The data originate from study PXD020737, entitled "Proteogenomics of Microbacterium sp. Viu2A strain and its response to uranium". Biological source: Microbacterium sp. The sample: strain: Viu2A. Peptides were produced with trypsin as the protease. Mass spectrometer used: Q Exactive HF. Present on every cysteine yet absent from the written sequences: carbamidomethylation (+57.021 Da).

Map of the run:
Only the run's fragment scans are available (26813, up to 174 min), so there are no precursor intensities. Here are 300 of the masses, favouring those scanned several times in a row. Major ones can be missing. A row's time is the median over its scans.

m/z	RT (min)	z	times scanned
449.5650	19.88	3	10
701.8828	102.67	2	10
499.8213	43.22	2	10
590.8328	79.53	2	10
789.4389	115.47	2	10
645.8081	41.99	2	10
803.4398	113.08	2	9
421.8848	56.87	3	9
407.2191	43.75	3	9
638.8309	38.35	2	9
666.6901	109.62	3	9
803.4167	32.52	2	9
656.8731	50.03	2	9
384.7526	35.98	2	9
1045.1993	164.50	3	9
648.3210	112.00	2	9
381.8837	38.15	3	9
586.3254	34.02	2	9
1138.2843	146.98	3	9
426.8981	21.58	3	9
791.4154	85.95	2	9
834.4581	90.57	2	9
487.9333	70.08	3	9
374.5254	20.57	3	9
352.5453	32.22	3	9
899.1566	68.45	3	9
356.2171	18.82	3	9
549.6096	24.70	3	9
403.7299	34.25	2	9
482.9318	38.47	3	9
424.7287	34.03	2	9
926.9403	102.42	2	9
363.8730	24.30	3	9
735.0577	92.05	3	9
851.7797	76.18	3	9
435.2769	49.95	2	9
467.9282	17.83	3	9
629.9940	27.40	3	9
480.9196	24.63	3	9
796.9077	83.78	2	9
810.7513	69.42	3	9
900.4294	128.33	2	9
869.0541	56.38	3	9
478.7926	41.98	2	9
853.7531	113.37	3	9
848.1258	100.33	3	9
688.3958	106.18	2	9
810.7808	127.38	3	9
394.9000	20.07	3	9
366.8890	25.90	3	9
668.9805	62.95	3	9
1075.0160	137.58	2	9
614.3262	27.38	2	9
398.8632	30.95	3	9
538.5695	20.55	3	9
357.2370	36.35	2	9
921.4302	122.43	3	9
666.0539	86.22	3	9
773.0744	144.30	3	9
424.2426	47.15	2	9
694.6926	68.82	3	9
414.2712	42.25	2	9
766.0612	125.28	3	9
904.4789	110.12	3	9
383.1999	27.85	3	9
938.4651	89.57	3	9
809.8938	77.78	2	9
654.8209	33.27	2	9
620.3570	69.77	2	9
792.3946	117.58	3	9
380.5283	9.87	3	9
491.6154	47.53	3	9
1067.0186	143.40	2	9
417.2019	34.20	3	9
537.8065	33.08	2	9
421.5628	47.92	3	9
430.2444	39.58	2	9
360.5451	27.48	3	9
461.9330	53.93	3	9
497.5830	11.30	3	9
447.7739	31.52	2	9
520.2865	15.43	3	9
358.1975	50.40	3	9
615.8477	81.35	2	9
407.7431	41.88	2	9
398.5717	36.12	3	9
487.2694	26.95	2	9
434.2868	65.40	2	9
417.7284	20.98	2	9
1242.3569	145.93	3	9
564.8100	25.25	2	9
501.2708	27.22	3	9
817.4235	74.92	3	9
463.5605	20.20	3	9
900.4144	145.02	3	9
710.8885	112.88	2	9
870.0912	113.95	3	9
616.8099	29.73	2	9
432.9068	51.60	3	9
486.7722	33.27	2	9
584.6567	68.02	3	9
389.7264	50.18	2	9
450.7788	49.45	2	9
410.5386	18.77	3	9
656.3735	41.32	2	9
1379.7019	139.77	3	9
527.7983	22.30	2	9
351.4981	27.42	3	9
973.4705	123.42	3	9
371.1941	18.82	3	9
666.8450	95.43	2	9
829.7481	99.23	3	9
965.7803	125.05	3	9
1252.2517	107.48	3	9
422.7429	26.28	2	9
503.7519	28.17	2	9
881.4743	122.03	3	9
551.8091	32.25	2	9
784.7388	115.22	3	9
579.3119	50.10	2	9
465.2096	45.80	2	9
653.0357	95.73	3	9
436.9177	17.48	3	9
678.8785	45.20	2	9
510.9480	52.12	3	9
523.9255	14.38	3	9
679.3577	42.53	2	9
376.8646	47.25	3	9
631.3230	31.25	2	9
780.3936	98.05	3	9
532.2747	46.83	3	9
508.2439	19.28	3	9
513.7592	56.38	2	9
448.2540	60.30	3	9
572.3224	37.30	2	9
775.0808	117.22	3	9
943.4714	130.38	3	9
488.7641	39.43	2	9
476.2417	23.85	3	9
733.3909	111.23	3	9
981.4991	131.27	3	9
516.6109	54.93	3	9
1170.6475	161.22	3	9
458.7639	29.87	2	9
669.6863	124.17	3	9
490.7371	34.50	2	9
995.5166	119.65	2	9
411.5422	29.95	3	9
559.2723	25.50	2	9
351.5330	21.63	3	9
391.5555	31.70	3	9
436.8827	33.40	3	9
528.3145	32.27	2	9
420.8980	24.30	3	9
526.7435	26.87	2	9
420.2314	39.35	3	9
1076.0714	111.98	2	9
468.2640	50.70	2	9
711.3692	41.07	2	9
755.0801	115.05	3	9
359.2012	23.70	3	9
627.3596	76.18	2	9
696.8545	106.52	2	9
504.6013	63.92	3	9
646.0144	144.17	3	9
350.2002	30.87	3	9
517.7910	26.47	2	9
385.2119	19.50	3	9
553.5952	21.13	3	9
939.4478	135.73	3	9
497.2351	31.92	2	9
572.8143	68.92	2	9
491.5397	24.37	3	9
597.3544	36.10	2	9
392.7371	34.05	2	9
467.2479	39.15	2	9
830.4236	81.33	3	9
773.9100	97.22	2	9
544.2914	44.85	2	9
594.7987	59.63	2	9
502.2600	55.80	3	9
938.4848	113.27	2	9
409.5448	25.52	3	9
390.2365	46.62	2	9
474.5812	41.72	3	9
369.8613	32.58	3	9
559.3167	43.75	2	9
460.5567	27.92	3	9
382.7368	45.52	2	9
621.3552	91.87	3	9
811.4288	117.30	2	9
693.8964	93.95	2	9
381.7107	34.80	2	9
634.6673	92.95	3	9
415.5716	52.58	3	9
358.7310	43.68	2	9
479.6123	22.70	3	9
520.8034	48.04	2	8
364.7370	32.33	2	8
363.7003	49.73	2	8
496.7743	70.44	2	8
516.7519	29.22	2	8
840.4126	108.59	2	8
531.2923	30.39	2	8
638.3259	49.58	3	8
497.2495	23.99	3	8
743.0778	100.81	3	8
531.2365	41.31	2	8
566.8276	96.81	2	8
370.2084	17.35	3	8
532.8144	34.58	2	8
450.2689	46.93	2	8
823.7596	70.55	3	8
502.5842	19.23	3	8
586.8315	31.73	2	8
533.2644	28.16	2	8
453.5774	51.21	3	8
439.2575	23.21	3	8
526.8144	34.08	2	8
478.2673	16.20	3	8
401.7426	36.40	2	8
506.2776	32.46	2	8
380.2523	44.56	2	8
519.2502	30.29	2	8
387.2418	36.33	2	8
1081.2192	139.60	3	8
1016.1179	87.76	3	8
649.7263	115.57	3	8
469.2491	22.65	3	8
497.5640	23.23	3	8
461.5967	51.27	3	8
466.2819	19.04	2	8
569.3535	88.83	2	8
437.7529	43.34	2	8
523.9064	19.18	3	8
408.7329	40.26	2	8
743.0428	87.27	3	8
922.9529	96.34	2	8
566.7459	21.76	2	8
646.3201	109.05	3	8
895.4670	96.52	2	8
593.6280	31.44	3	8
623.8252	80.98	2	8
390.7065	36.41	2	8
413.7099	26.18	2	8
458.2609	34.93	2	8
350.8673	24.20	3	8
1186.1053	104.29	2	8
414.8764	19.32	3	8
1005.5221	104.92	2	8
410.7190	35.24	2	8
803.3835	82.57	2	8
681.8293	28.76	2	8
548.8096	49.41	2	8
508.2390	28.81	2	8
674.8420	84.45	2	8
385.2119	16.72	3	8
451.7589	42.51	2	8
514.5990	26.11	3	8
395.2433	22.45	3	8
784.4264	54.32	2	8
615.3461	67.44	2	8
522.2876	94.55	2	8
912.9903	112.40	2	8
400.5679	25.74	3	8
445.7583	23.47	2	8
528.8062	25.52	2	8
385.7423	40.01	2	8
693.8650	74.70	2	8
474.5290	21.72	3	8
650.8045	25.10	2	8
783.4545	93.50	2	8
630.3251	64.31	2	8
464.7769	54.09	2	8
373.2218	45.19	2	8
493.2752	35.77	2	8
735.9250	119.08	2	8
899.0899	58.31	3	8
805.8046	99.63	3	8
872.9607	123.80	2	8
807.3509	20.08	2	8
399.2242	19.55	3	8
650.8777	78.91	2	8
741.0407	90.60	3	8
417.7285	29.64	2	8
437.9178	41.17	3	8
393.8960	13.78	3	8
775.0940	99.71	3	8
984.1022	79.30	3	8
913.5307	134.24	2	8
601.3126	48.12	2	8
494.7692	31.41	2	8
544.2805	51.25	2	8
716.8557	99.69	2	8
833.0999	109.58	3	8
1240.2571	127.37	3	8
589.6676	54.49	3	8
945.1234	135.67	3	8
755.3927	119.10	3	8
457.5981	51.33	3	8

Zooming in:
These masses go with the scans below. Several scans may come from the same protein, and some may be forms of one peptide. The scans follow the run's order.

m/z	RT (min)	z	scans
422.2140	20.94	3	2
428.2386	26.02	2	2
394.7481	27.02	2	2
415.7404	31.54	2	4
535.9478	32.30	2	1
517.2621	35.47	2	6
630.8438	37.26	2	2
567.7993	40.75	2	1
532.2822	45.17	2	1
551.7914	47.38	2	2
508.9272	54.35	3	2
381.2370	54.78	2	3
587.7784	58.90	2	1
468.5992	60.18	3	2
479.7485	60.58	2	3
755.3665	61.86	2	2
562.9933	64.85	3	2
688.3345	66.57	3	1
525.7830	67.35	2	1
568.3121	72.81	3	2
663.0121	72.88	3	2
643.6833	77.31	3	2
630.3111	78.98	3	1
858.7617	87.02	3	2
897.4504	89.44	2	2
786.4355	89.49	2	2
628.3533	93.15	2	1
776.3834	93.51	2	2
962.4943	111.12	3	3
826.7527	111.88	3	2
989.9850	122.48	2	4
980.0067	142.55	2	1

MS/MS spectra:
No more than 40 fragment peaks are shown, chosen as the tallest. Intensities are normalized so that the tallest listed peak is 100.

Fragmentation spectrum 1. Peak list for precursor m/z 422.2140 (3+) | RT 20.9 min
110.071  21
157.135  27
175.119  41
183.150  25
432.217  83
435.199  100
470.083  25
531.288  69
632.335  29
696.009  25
Ions assigned:
y1 +R	175.12
y3 +QE	432.22
y4 +V	531.29
y5 +T	632.34
b3 +RYD	435.20
Top hit: RYDPTTVQER (99%)
From: a variant or close relative of DNA polymerase I (polA, A0A4Y4B5C0, Microbacterium maritypicum)

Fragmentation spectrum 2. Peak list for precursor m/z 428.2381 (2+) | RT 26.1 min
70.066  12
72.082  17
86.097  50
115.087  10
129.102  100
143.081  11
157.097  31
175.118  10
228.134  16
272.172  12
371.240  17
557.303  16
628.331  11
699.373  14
Ions assigned:
y1 +R	175.12
y2 +P	272.17
y3 +V	371.24
y5 +AD	557.30
y7 +AA	699.37
b2 +GV	157.10
b3 +A	228.13
a2	129.10
internal AA-28	115.09
internal AA	143.08
imm. P	70.07
imm. V	72.08
Top hit: GVAAADVPR (99%)
From: Aldo/keto reductase (PWF71_07550, A0AAJ5VE29, Microbacterium maritypicum)

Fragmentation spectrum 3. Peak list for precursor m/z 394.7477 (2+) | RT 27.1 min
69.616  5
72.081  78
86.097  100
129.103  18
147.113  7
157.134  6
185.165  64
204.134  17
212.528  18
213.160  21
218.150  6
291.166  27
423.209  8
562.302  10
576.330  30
Ions assigned:
y1 +K	147.11
y2 +G	204.13
y3 +S	291.17
y6 +ATI	576.33
b2 +VL	213.16
y1-18	129.10
a2	185.17
imm. V	72.08
imm. L/I	86.10
Top hit: VLATISGK (99%)
From: Translation initiation factor IF-1 (infA, A0ACD4B4R9, Microbacterium maritypicum)

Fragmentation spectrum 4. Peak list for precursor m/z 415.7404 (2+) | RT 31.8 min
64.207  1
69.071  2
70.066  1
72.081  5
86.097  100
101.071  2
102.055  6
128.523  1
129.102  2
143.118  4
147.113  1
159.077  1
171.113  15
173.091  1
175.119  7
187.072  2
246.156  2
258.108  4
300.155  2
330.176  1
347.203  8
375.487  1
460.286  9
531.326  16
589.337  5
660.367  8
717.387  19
Ions assigned:
y1 +R	175.12
y2 +A	246.16
y3 +T	347.20
y4 +L	460.29
y5 +A	531.33
y6 +E	660.37
y7 +G	717.39
b2 +IG	171.11
b3 +E	300.16
y3-17	330.18
a2	143.12
internal GE-28	159.08
internal TA	173.09
internal GE	187.07
internal GEA	258.11
imm. L/I	86.10
imm. E	102.06
Top hit: IGEALTAR (99%)
From: Adenylate kinase (adk, A0A4Y4B4T9, Microbacterium maritypicum)

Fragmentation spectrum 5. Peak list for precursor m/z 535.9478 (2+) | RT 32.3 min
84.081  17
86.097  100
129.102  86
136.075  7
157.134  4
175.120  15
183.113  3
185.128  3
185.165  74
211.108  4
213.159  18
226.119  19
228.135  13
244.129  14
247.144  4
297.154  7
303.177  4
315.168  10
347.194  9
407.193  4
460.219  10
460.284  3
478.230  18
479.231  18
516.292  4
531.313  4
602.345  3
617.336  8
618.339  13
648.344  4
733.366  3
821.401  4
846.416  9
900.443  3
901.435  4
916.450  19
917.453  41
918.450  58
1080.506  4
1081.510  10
Ions assigned: -
Top hit: no reliable match

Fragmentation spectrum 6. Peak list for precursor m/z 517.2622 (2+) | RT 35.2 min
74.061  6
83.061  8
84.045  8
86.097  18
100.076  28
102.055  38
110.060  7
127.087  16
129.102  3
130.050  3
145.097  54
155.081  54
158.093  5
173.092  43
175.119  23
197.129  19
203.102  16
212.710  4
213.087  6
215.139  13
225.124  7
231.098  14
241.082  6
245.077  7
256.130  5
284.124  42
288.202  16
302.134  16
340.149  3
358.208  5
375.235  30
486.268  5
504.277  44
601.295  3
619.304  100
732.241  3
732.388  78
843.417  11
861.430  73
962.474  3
Ions assigned:
y1 +R	175.12
y2 +I	288.20
y3 +S	375.24
y4 +E	504.28
y5 +D	619.30
y6 +I	732.39
y7 +E	861.43
y8 +T	962.47
b2 +AT	173.09
b3 +E	302.13
y1-17	158.09
y3-17	358.21
y4-18	486.27
y5-18	601.30
y7-18	843.42
b2-18	155.08
b3-18	284.12
a2	145.10
internal TE-28	203.10
internal TE-18	213.09
internal TE	231.10
internal DE	245.08
imm. T	74.06
imm. E-18	84.05
imm. L/I	86.10
imm. E	102.06
Top hit: ATEIDESIR (99%)
From: 30S ribosomal protein S13 (rpsM, A0ACD4B4K8, Microbacterium maritypicum)

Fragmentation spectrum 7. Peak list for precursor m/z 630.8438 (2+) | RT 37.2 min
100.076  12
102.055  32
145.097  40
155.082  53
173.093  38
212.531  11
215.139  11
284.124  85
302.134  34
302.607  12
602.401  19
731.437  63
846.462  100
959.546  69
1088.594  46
Relative to scan 6, this peptide measures about 227.16 Da heavier. The peaks in common include that scan's b2 and b3. Moved by the same mass: scan 6's y3 to 602.40 (y5 here), y4 to 731.44 (y6 here), y5 to 846.46 (y7 here), y6 to 959.55 (y8 here), y7 to 1088.59 (y9 here).
Ions assigned:
y5	602.40
y6 +E	731.44
y7 +D	846.46
y8 +I	959.55
y9 +E	1088.59
b2 +AT	173.09
b3 +E	302.13
b2-18	155.08
b3-18	284.12
a2	145.10
imm. E	102.06
Top hit: ATEIDESIRVK (99%)
From: 30S ribosomal protein S13 (rpsM, A0ACD4B4K8, Microbacterium maritypicum)

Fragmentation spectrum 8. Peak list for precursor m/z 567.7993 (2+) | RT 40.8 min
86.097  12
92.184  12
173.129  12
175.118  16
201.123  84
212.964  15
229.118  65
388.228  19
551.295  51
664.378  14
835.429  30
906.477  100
Ions assigned:
y1 +R	175.12
y3 +VN	388.23
y4 +Y	551.30
y5 +L	664.38
y7 +GN	835.43
y8 +A	906.48
b2 +VE	229.12
a2	201.12
imm. L/I	86.10
Top hit: VEAGNLYVNR (99%)
From: L-glutamate gamma-semialdehyde dehydrogenase (F6W70_01005, A0AAD3ZZ11, Microbacterium maritypicum)

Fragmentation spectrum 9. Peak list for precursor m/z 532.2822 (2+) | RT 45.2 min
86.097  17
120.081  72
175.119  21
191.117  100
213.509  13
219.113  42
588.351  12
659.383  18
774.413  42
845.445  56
Ions assigned:
y1 +R	175.12
y5	588.35
y6 +A	659.38
y7 +D	774.41
y8 +A	845.45
b2 +AF	219.11
a2	191.12
imm. L/I	86.10
imm. F	120.08
Top hit: AFADAQLATR (99%)
From: Response regulator (PWF71_05645, A0AAJ6ASL8, Microbacterium maritypicum)

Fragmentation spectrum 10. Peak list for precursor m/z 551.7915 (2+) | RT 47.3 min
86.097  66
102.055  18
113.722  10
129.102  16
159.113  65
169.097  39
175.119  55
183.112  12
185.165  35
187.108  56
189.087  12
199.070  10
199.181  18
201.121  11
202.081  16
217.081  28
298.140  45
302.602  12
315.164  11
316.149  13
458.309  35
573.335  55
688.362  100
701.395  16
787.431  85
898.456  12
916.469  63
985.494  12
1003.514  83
Ions assigned:
y1 +R	175.12
y4 +ALV	458.31
y5 +D	573.34
y6 +D	688.36
y7 +V	787.43
y8 +E	916.47
y9 +S	1003.51
b2 +VS	187.11
b3 +E	316.15
y8-18	898.46
y9-18	985.49
b2-18	169.10
b3-18	298.14
a2	159.11
internal SE-28	189.09
internal SE-18	199.07
internal SE	217.08
imm. L/I	86.10
imm. E	102.06
Top hit: VSEVDDALVR (99%)
From: AAA family ATPase (MLI01_05910, A0A4Y4B258, Microbacterium maritypicum)

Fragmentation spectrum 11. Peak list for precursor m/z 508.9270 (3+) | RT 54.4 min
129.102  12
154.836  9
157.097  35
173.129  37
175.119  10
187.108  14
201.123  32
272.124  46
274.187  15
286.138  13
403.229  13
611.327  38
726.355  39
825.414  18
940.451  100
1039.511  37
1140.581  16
Ions assigned:
y1 +R	175.12
y2 +V	274.19
y3 +E	403.23
y5 +AH	611.33
y6 +D	726.36
y7 +V	825.41
y8 +D	940.45
y9 +V	1039.51
y10 +T	1140.58
b2 +VG	157.10
b3 +D	272.12
a2	129.10
internal TV-28	173.13
internal TV	201.12
internal GDL	286.14
Top hit: VGDLTVDVDAHEVR (99%)
From: DNA-binding response regulator MtrA (mtrA, A0A4Y4B8L0, Microbacterium maritypicum)

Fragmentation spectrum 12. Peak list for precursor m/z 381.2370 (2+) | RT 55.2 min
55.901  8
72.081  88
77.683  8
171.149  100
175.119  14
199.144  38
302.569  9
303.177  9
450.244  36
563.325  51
Ions assigned:
y1 +R	175.12
y3 +GA	303.18
y4 +F	450.24
y5 +L	563.33
b2 +VV	199.14
a2	171.15
imm. V	72.08
Top hit: VVLFGAR (99%)
From: Phosphoribosylformylglycinamidine synthase subunit PurL (purL, A0AAJ5VBL7, Microbacterium maritypicum)

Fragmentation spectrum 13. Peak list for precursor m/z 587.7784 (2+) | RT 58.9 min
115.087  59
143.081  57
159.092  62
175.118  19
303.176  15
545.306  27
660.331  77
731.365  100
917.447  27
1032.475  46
Ions assigned:
y1 +R	175.12
y2 +Q	303.18
y4 +IE	545.31
y5 +D	660.33
y6 +A	731.37
y7 +W	917.45
y8 +D	1032.48
b2 +AA	143.08
a2	115.09
imm. W	159.09
Top hit: AADWADIEQR (99%)
From: 2-dehydro-3-deoxy-phosphogluconate aldolase (kdgA, A0A4Y4B9K8, Microbacterium maritypicum)

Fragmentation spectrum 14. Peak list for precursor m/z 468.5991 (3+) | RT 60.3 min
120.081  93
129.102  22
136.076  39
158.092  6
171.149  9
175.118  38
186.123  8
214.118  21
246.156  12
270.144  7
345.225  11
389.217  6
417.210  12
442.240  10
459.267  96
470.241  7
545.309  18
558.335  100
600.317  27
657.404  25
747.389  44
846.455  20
Ions assigned:
y1 +R	175.12
y2 +A	246.16
y3 +V	345.23
y4 +N	459.27
y5 +V	558.34
y6 +V	657.40
b6	600.32
b7 +F	747.39
b8 +V	846.46
y1-17	158.09
y4-17	442.24
internal VN-28	186.12
internal VN	214.12
internal PTA	270.14
internal PTAF	417.21
imm. F	120.08
Top hit: AMKPTAFVVNVAR (99%)
From: Phosphoglycerate dehydrogenase (serA, A0ACD4B1K4, Microbacterium maritypicum)

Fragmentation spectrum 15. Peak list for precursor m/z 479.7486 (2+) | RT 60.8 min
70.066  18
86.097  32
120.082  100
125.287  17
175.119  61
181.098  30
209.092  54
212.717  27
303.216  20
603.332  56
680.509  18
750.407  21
Ions assigned:
y1 +R	175.12
y2 +K	303.22
y5 +GGW	603.33
y6 +F	750.41
b2 +[Gln->pyro-Glu]-QP	209.09
a2	181.10
imm. P	70.07
imm. F	120.08
Top hit: [Gln->pyro-Glu]-QPFGGWKR (99%)
From: L-glutamate gamma-semialdehyde dehydrogenase (F6W70_01005, A0AAD3ZZ11, Microbacterium maritypicum)

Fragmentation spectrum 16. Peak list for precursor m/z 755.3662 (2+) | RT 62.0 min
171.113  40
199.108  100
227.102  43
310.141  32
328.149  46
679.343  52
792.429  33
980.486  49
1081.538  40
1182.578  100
Ions assigned:
y6	679.34
y7 +I	792.43
y9 +GM	980.49
y10 +T	1081.54
y11 +T	1182.58
b2 +TP	199.11
b3 +E	328.15
b3-18	310.14
a2	171.11
internal PE	227.10
Top hit: TPETTGMIGAEQFK (90%)
From: Phosphoglycerate dehydrogenase (serA, A0ACD4B1K4, Microbacterium maritypicum)

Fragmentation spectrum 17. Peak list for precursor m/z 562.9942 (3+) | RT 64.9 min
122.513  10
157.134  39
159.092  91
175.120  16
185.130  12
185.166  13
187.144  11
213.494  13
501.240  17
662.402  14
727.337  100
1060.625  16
Ions assigned:
y1 +R	175.12
y6	662.40
y10	1060.63
b2 +LA	185.13
a2	157.13
Top hit: LANATGVGNKVVLFGAR (90%)
From: Phosphoribosylformylglycinamidine synthase subunit PurL (purL, A0AAJ5VBL7, Microbacterium maritypicum)

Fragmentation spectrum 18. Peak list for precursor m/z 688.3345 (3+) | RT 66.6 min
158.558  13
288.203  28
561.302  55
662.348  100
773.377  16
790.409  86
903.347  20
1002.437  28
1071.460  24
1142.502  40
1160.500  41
Ions assigned:
y2 +IR	288.20
y5 +GSE	561.30
y6 +T	662.35
y7 +Q	790.41
b8	1002.44
b10 +SA	1160.50
y7-17	773.38
b9-18	1071.46
b10-18	1142.50
Top hit: VYHVCDEVSAIQTGSEIR (90%)
From: Uncharacterized protein (NMQ05_10060, A0ACD4B1Q9, Microbacterium maritypicum)

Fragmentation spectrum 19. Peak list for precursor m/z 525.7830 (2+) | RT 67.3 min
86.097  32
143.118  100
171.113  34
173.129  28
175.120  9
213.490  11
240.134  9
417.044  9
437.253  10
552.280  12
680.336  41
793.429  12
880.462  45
Ions assigned:
y1 +R	175.12
y3 +VY	437.25
y4 +D	552.28
y5 +Q	680.34
y6 +L	793.43
y7 +S	880.46
b2 +GI	171.11
b3-18	240.13
a2	143.12
imm. L/I	86.10
Top hit: GISLQDVYR (99%)
From: Phosphoribosyl-ATP diphosphatase (NMQ05_08885, A0ACD4BB23, Microbacterium maritypicum)

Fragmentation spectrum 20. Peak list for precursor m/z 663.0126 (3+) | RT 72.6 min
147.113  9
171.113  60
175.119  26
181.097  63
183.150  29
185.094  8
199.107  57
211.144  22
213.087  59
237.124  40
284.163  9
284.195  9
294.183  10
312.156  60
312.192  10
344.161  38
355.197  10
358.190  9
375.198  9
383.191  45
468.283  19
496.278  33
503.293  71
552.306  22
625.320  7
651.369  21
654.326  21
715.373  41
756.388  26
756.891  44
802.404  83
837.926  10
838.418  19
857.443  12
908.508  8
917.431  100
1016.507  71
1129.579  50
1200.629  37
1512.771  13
Ions assigned: -
Top hit: unidentified
Some peaks fit a peptide that may have been co-isolated: IPTYPDVALVDSPDKAER [z=3] - y1 175.12, b2 211.14, b3 312.19, y3 375.20, y4 503.29, y6 715.37, y7 802.40, b8 857.44, y8 917.43, y9 1016.51, y10 1129.58, y11 1200.63

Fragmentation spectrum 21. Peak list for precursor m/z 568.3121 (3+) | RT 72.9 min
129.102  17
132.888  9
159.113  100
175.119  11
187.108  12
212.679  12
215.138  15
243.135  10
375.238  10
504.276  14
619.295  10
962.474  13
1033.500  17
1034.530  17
Compared with scan 6, the neutral mass is about 669.40 Da heavier. Recurring here: that scan's y1, y3, y4, y5 and y8.
Ions assigned:
y1 +R	175.12
y3 +SI	375.24
y4 +E	504.28
y5 +D	619.30
y8 +TEI	962.47
y9 +A	1033.50
b2 +SV	187.11
a2	159.11
internal EI-28	215.14
internal EI	243.14
Top hit: SVEILKATEIDESIR (99%)
From: 30S ribosomal protein S13 (rpsM, A0ACD4B4K8, Microbacterium maritypicum)

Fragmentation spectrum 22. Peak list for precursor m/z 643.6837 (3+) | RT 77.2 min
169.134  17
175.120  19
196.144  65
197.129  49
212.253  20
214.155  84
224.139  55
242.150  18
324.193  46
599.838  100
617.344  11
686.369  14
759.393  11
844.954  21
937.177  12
Ions assigned:
y1 +R	175.12
y5	617.34
y10^2+	599.84
y13^2+ +FGD	759.39
b2 +QI	242.15
b2-18	224.14
b3-17	324.19
a2	214.16
internal PV-28	169.13
internal PV	197.13
Top hit: QIVAFGDPVTQRPTPFR (90%)
From: AAA family ATPase (MLI01_05910, A0A4Y4B258, Microbacterium maritypicum)

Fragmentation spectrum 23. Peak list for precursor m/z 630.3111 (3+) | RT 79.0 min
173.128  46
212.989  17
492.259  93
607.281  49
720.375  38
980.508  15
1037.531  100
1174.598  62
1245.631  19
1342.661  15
Ions assigned:
y4	492.26
y5 +D	607.28
y6 +L	720.38
y8 +FL	980.51
y9 +G	1037.53
y10 +H	1174.60
y11 +A	1245.63
a2	173.13
Top hit: LSQEDAAHGFLLDGYPR (90%)
From: Adenylate kinase (adk, A0A4Y4B4T9, Microbacterium maritypicum)

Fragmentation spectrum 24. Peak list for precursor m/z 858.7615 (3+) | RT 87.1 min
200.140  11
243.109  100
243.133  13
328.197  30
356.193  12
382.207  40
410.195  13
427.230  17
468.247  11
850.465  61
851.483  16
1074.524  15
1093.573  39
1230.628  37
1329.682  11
Ions assigned:
y4	468.25
y8	850.47
y10 +GW	1093.57
y11 +H	1230.63
y19^2+	1074.52
b3 +GAN	243.11
b4 +L	356.19
b5 +A	427.23
a4	328.20
Top hit: GANLAMEEVDSKVHGWPLATYGTK (90%)
From: L-glutamate gamma-semialdehyde dehydrogenase (F6W70_01005, A0AAD3ZZ11, Microbacterium maritypicum)

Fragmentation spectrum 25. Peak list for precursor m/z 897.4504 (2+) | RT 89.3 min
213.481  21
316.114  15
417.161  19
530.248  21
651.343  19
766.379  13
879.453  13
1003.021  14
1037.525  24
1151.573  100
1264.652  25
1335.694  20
Ions assigned:
y5	651.34
y6 +D	766.38
y7 +I	879.45
y9 +SA	1037.53
y10 +N	1151.57
y11 +I	1264.65
y12 +A	1335.69
b5	530.25
internal DEA	316.11
internal TDEA	417.16
Top hit: ITDEAINSAIDAEYLR (90%)
From: DUF2255 family protein (F6W70_10525, A0AAD3X5R1, Microbacterium maritypicum)

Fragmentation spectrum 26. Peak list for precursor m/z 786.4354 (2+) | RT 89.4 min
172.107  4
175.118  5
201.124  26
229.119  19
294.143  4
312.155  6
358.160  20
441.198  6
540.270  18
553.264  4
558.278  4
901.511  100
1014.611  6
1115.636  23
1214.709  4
Ions assigned:
y1 +R	175.12
y8	901.51
y10 +TI	1115.64
y11 +V	1214.71
b2 +DI	229.12
b3 +E	358.16
b5 +VT	558.28
b5-18	540.27
a2	201.12
Top hit: DIEVTIPQSTVTLR (90%)
From: non-specific protein-tyrosine kinase (F6W70_12350, A0AAD3ZXN1, Microbacterium maritypicum)

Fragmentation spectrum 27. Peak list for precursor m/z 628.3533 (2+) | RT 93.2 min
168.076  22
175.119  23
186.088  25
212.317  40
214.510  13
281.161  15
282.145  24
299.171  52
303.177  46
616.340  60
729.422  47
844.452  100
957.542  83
Ions assigned:
y1 +R	175.12
y3 +GA	303.18
y6 +ALE	616.34
y7 +I	729.42
y8 +D	844.45
y9 +I	957.54
b2 +QG	186.09
b3 +I	299.17
b2-18	168.08
b3-18	281.16
b3-17	282.15
Top hit: QGIIDIALEGAR (99%)
From: 2-isopropylmalate synthase (leuA, A0AAJ5VDW3, Microbacterium maritypicum)

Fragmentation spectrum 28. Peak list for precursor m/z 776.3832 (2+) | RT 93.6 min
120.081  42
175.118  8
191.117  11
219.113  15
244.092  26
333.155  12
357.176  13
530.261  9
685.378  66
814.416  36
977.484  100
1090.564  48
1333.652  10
Ions assigned:
y1 +R	175.12
y5	685.38
y6 +E	814.42
y7 +Y	977.48
y8 +L	1090.56
y10 +NE	1333.65
b2 +FA	219.11
b3 +N	333.16
a2	191.12
internal NE	244.09
internal NEL	357.18
imm. F	120.08
Top hit: FANELYEPIWNR (99%)
From: Glucose-6-phosphate dehydrogenase (zwf, A0ACD4BAP3, Microbacterium maritypicum)

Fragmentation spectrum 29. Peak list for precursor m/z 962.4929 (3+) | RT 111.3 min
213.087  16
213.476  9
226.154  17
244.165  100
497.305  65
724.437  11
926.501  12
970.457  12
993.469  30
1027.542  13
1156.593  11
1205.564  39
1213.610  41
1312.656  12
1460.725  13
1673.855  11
Ions assigned:
y2 +PK	244.17
y5 +PGV	497.31
y7 +NL	724.44
y9 +SD	926.50
y10 +T	1027.54
y11 +E	1156.59
y12 +G	1213.61
y13 +V	1312.66
b8	993.47
b10 +PD	1205.56
b13 +IAA	1460.73
y2-18	226.15
internal PD	213.09
Top hit: YGVRPEQYPDIAALVGETSDNLPGVPK (90%)
From: DNA polymerase I (polA, A0A4Y4B5C0, Microbacterium maritypicum)

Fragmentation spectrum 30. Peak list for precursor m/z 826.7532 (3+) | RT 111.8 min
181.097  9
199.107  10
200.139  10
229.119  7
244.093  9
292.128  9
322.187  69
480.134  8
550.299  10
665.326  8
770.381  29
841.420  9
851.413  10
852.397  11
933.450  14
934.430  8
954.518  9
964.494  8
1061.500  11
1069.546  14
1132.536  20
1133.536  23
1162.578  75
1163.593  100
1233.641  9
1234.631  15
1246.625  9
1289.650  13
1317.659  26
Ions assigned:
y2 +FR	322.19
y4 +ID	550.30
y5 +D	665.33
y6 +W	851.41
y7 +L	964.49
y9 +PT	1162.58
y10 +A	1233.64
b7	770.38
b8 +Y	933.45
b9 +Q	1061.50
b10 +A	1132.54
a2	200.14
internal PT-18	181.10
internal PT	199.11
internal DI	229.12
internal YQ	292.13
b10 isotope	1133.54
Top hit: NIERGEAYQALAPTLWDIDFR (99%)
From: Valine--tRNA ligase (valS, A0AAD3X5E4, Microbacterium maritypicum)

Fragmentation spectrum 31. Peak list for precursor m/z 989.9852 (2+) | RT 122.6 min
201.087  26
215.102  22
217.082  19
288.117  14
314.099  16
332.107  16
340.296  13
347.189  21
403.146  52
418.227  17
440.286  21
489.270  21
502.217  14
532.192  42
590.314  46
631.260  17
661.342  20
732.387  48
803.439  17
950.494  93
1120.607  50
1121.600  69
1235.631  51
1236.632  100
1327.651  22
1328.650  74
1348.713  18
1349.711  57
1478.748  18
Ions assigned:
y3 +AEK	347.19
y4 +A	418.23
y5 +A	489.27
y6 +T	590.31
y7 +A	661.34
y8 +A	732.39
y9 +A	803.44
y10 +F	950.49
y12 +GI	1120.61
y13 +D	1235.63
y14 +L	1348.71
b2 +VD	215.10
b5 +TDA	502.22
b6 +E	631.26
internal AE	201.09
internal DT	217.08
internal TDA	288.12
internal DTD-18	314.10
internal DTD	332.11
internal DTDA	403.15
Top hit: VDTDAELDGIFAAATAAAEK (99%)
From: L-glutamate gamma-semialdehyde dehydrogenase (F6W70_01005, A0AAD3ZZ11, Microbacterium maritypicum)

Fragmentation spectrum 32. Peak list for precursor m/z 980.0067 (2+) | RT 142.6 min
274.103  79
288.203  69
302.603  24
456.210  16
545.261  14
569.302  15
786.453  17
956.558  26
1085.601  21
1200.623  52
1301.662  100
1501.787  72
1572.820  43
Ions assigned:
y2 +LR	288.20
y7	786.45
y9 +GL	956.56
y10 +E	1085.60
y11 +D	1200.62
y12 +T	1301.66
y14 +SL	1501.79
y15 +A	1572.82
b3 +SDA	274.10
b6 +LAS	545.26
Top hit: SDALASLTDEGLQALADLR (99%)
From: Tyrosine-protein phosphatase (F6W70_02780, A0AAD3ZYV8, Microbacterium maritypicum)

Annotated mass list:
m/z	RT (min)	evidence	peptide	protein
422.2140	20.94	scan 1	RYDPTTVQER	a variant or close relative of polA
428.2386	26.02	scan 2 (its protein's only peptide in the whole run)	GVAAADVPR	Aldo/keto reductase (A0AAJ5VE29) (rests on one peptide)
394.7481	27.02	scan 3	VLATISGK	infA
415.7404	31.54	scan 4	IGEALTAR	adk
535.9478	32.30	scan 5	unlabelled	-
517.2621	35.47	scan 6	ATEIDESIR	rpsM
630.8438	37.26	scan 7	ATEIDESIRVK	rpsM
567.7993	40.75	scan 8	VEAGNLYVNR	L-glutamate gamma-semialdehyde dehydrogenase (A0AAD3ZZ11)
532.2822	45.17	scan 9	AFADAQLATR	Response regulator (A0AAJ6ASL8)
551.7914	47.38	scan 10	VSEVDDALVR	AAA family ATPase (A0A4Y4B258)
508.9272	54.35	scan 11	VGDLTVDVDAHEVR	mtrA
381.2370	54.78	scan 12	VVLFGAR	purL
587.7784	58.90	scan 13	AADWADIEQR	kdgA
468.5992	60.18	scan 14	AMKPTAFVVNVAR	serA
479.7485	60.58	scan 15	[Gln->pyro-Glu]-QPFGGWKR	L-glutamate gamma-semialdehyde dehydrogenase (A0AAD3ZZ11)
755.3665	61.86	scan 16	TPETTGMIGAEQFK	serA
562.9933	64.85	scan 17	LANATGVGNKVVLFGAR	purL
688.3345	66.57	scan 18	VYHVCDEVSAIQTGSEIR	Uncharacterized protein (A0ACD4B1Q9)
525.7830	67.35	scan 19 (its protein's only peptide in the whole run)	GISLQDVYR	Phosphoribosyl-ATP diphosphatase (A0ACD4BB23) (rests on one peptide)
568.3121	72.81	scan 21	SVEILKATEIDESIR	rpsM
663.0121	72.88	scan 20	unlabelled	-
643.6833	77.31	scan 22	QIVAFGDPVTQRPTPFR	AAA family ATPase (A0A4Y4B258)
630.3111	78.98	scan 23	LSQEDAAHGFLLDGYPR	adk
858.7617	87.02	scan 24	GANLAMEEVDSKVHGWPLATYGTK	L-glutamate gamma-semialdehyde dehydrogenase (A0AAD3ZZ11)
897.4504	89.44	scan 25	ITDEAINSAIDAEYLR	DUF2255 family protein (A0AAD3X5R1)
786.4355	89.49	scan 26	DIEVTIPQSTVTLR	non-specific protein-tyrosine kinase (A0AAD3ZXN1)
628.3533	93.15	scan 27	QGIIDIALEGAR	leuA
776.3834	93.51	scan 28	FANELYEPIWNR	zwf
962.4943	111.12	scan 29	YGVRPEQYPDIAALVGETSDNLPGVPK	polA
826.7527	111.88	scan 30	NIERGEAYQALAPTLWDIDFR	valS
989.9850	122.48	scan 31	VDTDAELDGIFAAATAAAEK	L-glutamate gamma-semialdehyde dehydrogenase (A0AAD3ZZ11)
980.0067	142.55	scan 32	SDALASLTDEGLQALADLR	Tyrosine-protein phosphatase (A0AAD3ZYV8)

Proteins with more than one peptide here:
- Scans 1 and 29: 2 peptides of DNA polymerase I (polA, A0A4Y4B5C0, Microbacterium maritypicum) or of its close relatives.
- Scans 4 and 23: 2 peptides of Adenylate kinase (adk, A0A4Y4B4T9, Microbacterium maritypicum). These scans cover residues 76-92 and 185-192 of its 201 residues.
- Scans 6, 7 and 21: 3 peptides of 30S ribosomal protein S13 (rpsM, A0ACD4B4K8, Microbacterium maritypicum). These scans cover residues 30-46 of its 124 residues.
- Scans 8, 15, 24 and 31: 4 peptides of L-glutamate gamma-semialdehyde dehydrogenase (F6W70_01005, A0AAD3ZZ11, Microbacterium maritypicum). These scans cover residues 293-316, 524-543, 901-910 and 920-927 of its 1156 residues.
- Scans 10 and 22: 2 peptides of AAA family ATPase (MLI01_05910, A0A4Y4B258, Microbacterium maritypicum). These scans cover residues 383-392 and 852-868 of its 1239 residues.
- Scans 12 and 17: 2 peptides of Phosphoribosylformylglycinamidine synthase subunit PurL (purL, A0AAJ5VBL7, Microbacterium maritypicum). These scans cover residues 217-233 of its 776 residues.
- Scans 14 and 16: 2 peptides of Phosphoglycerate dehydrogenase (serA, A0ACD4B1K4, Microbacterium maritypicum). These scans cover residues 206-232 of its 534 residues.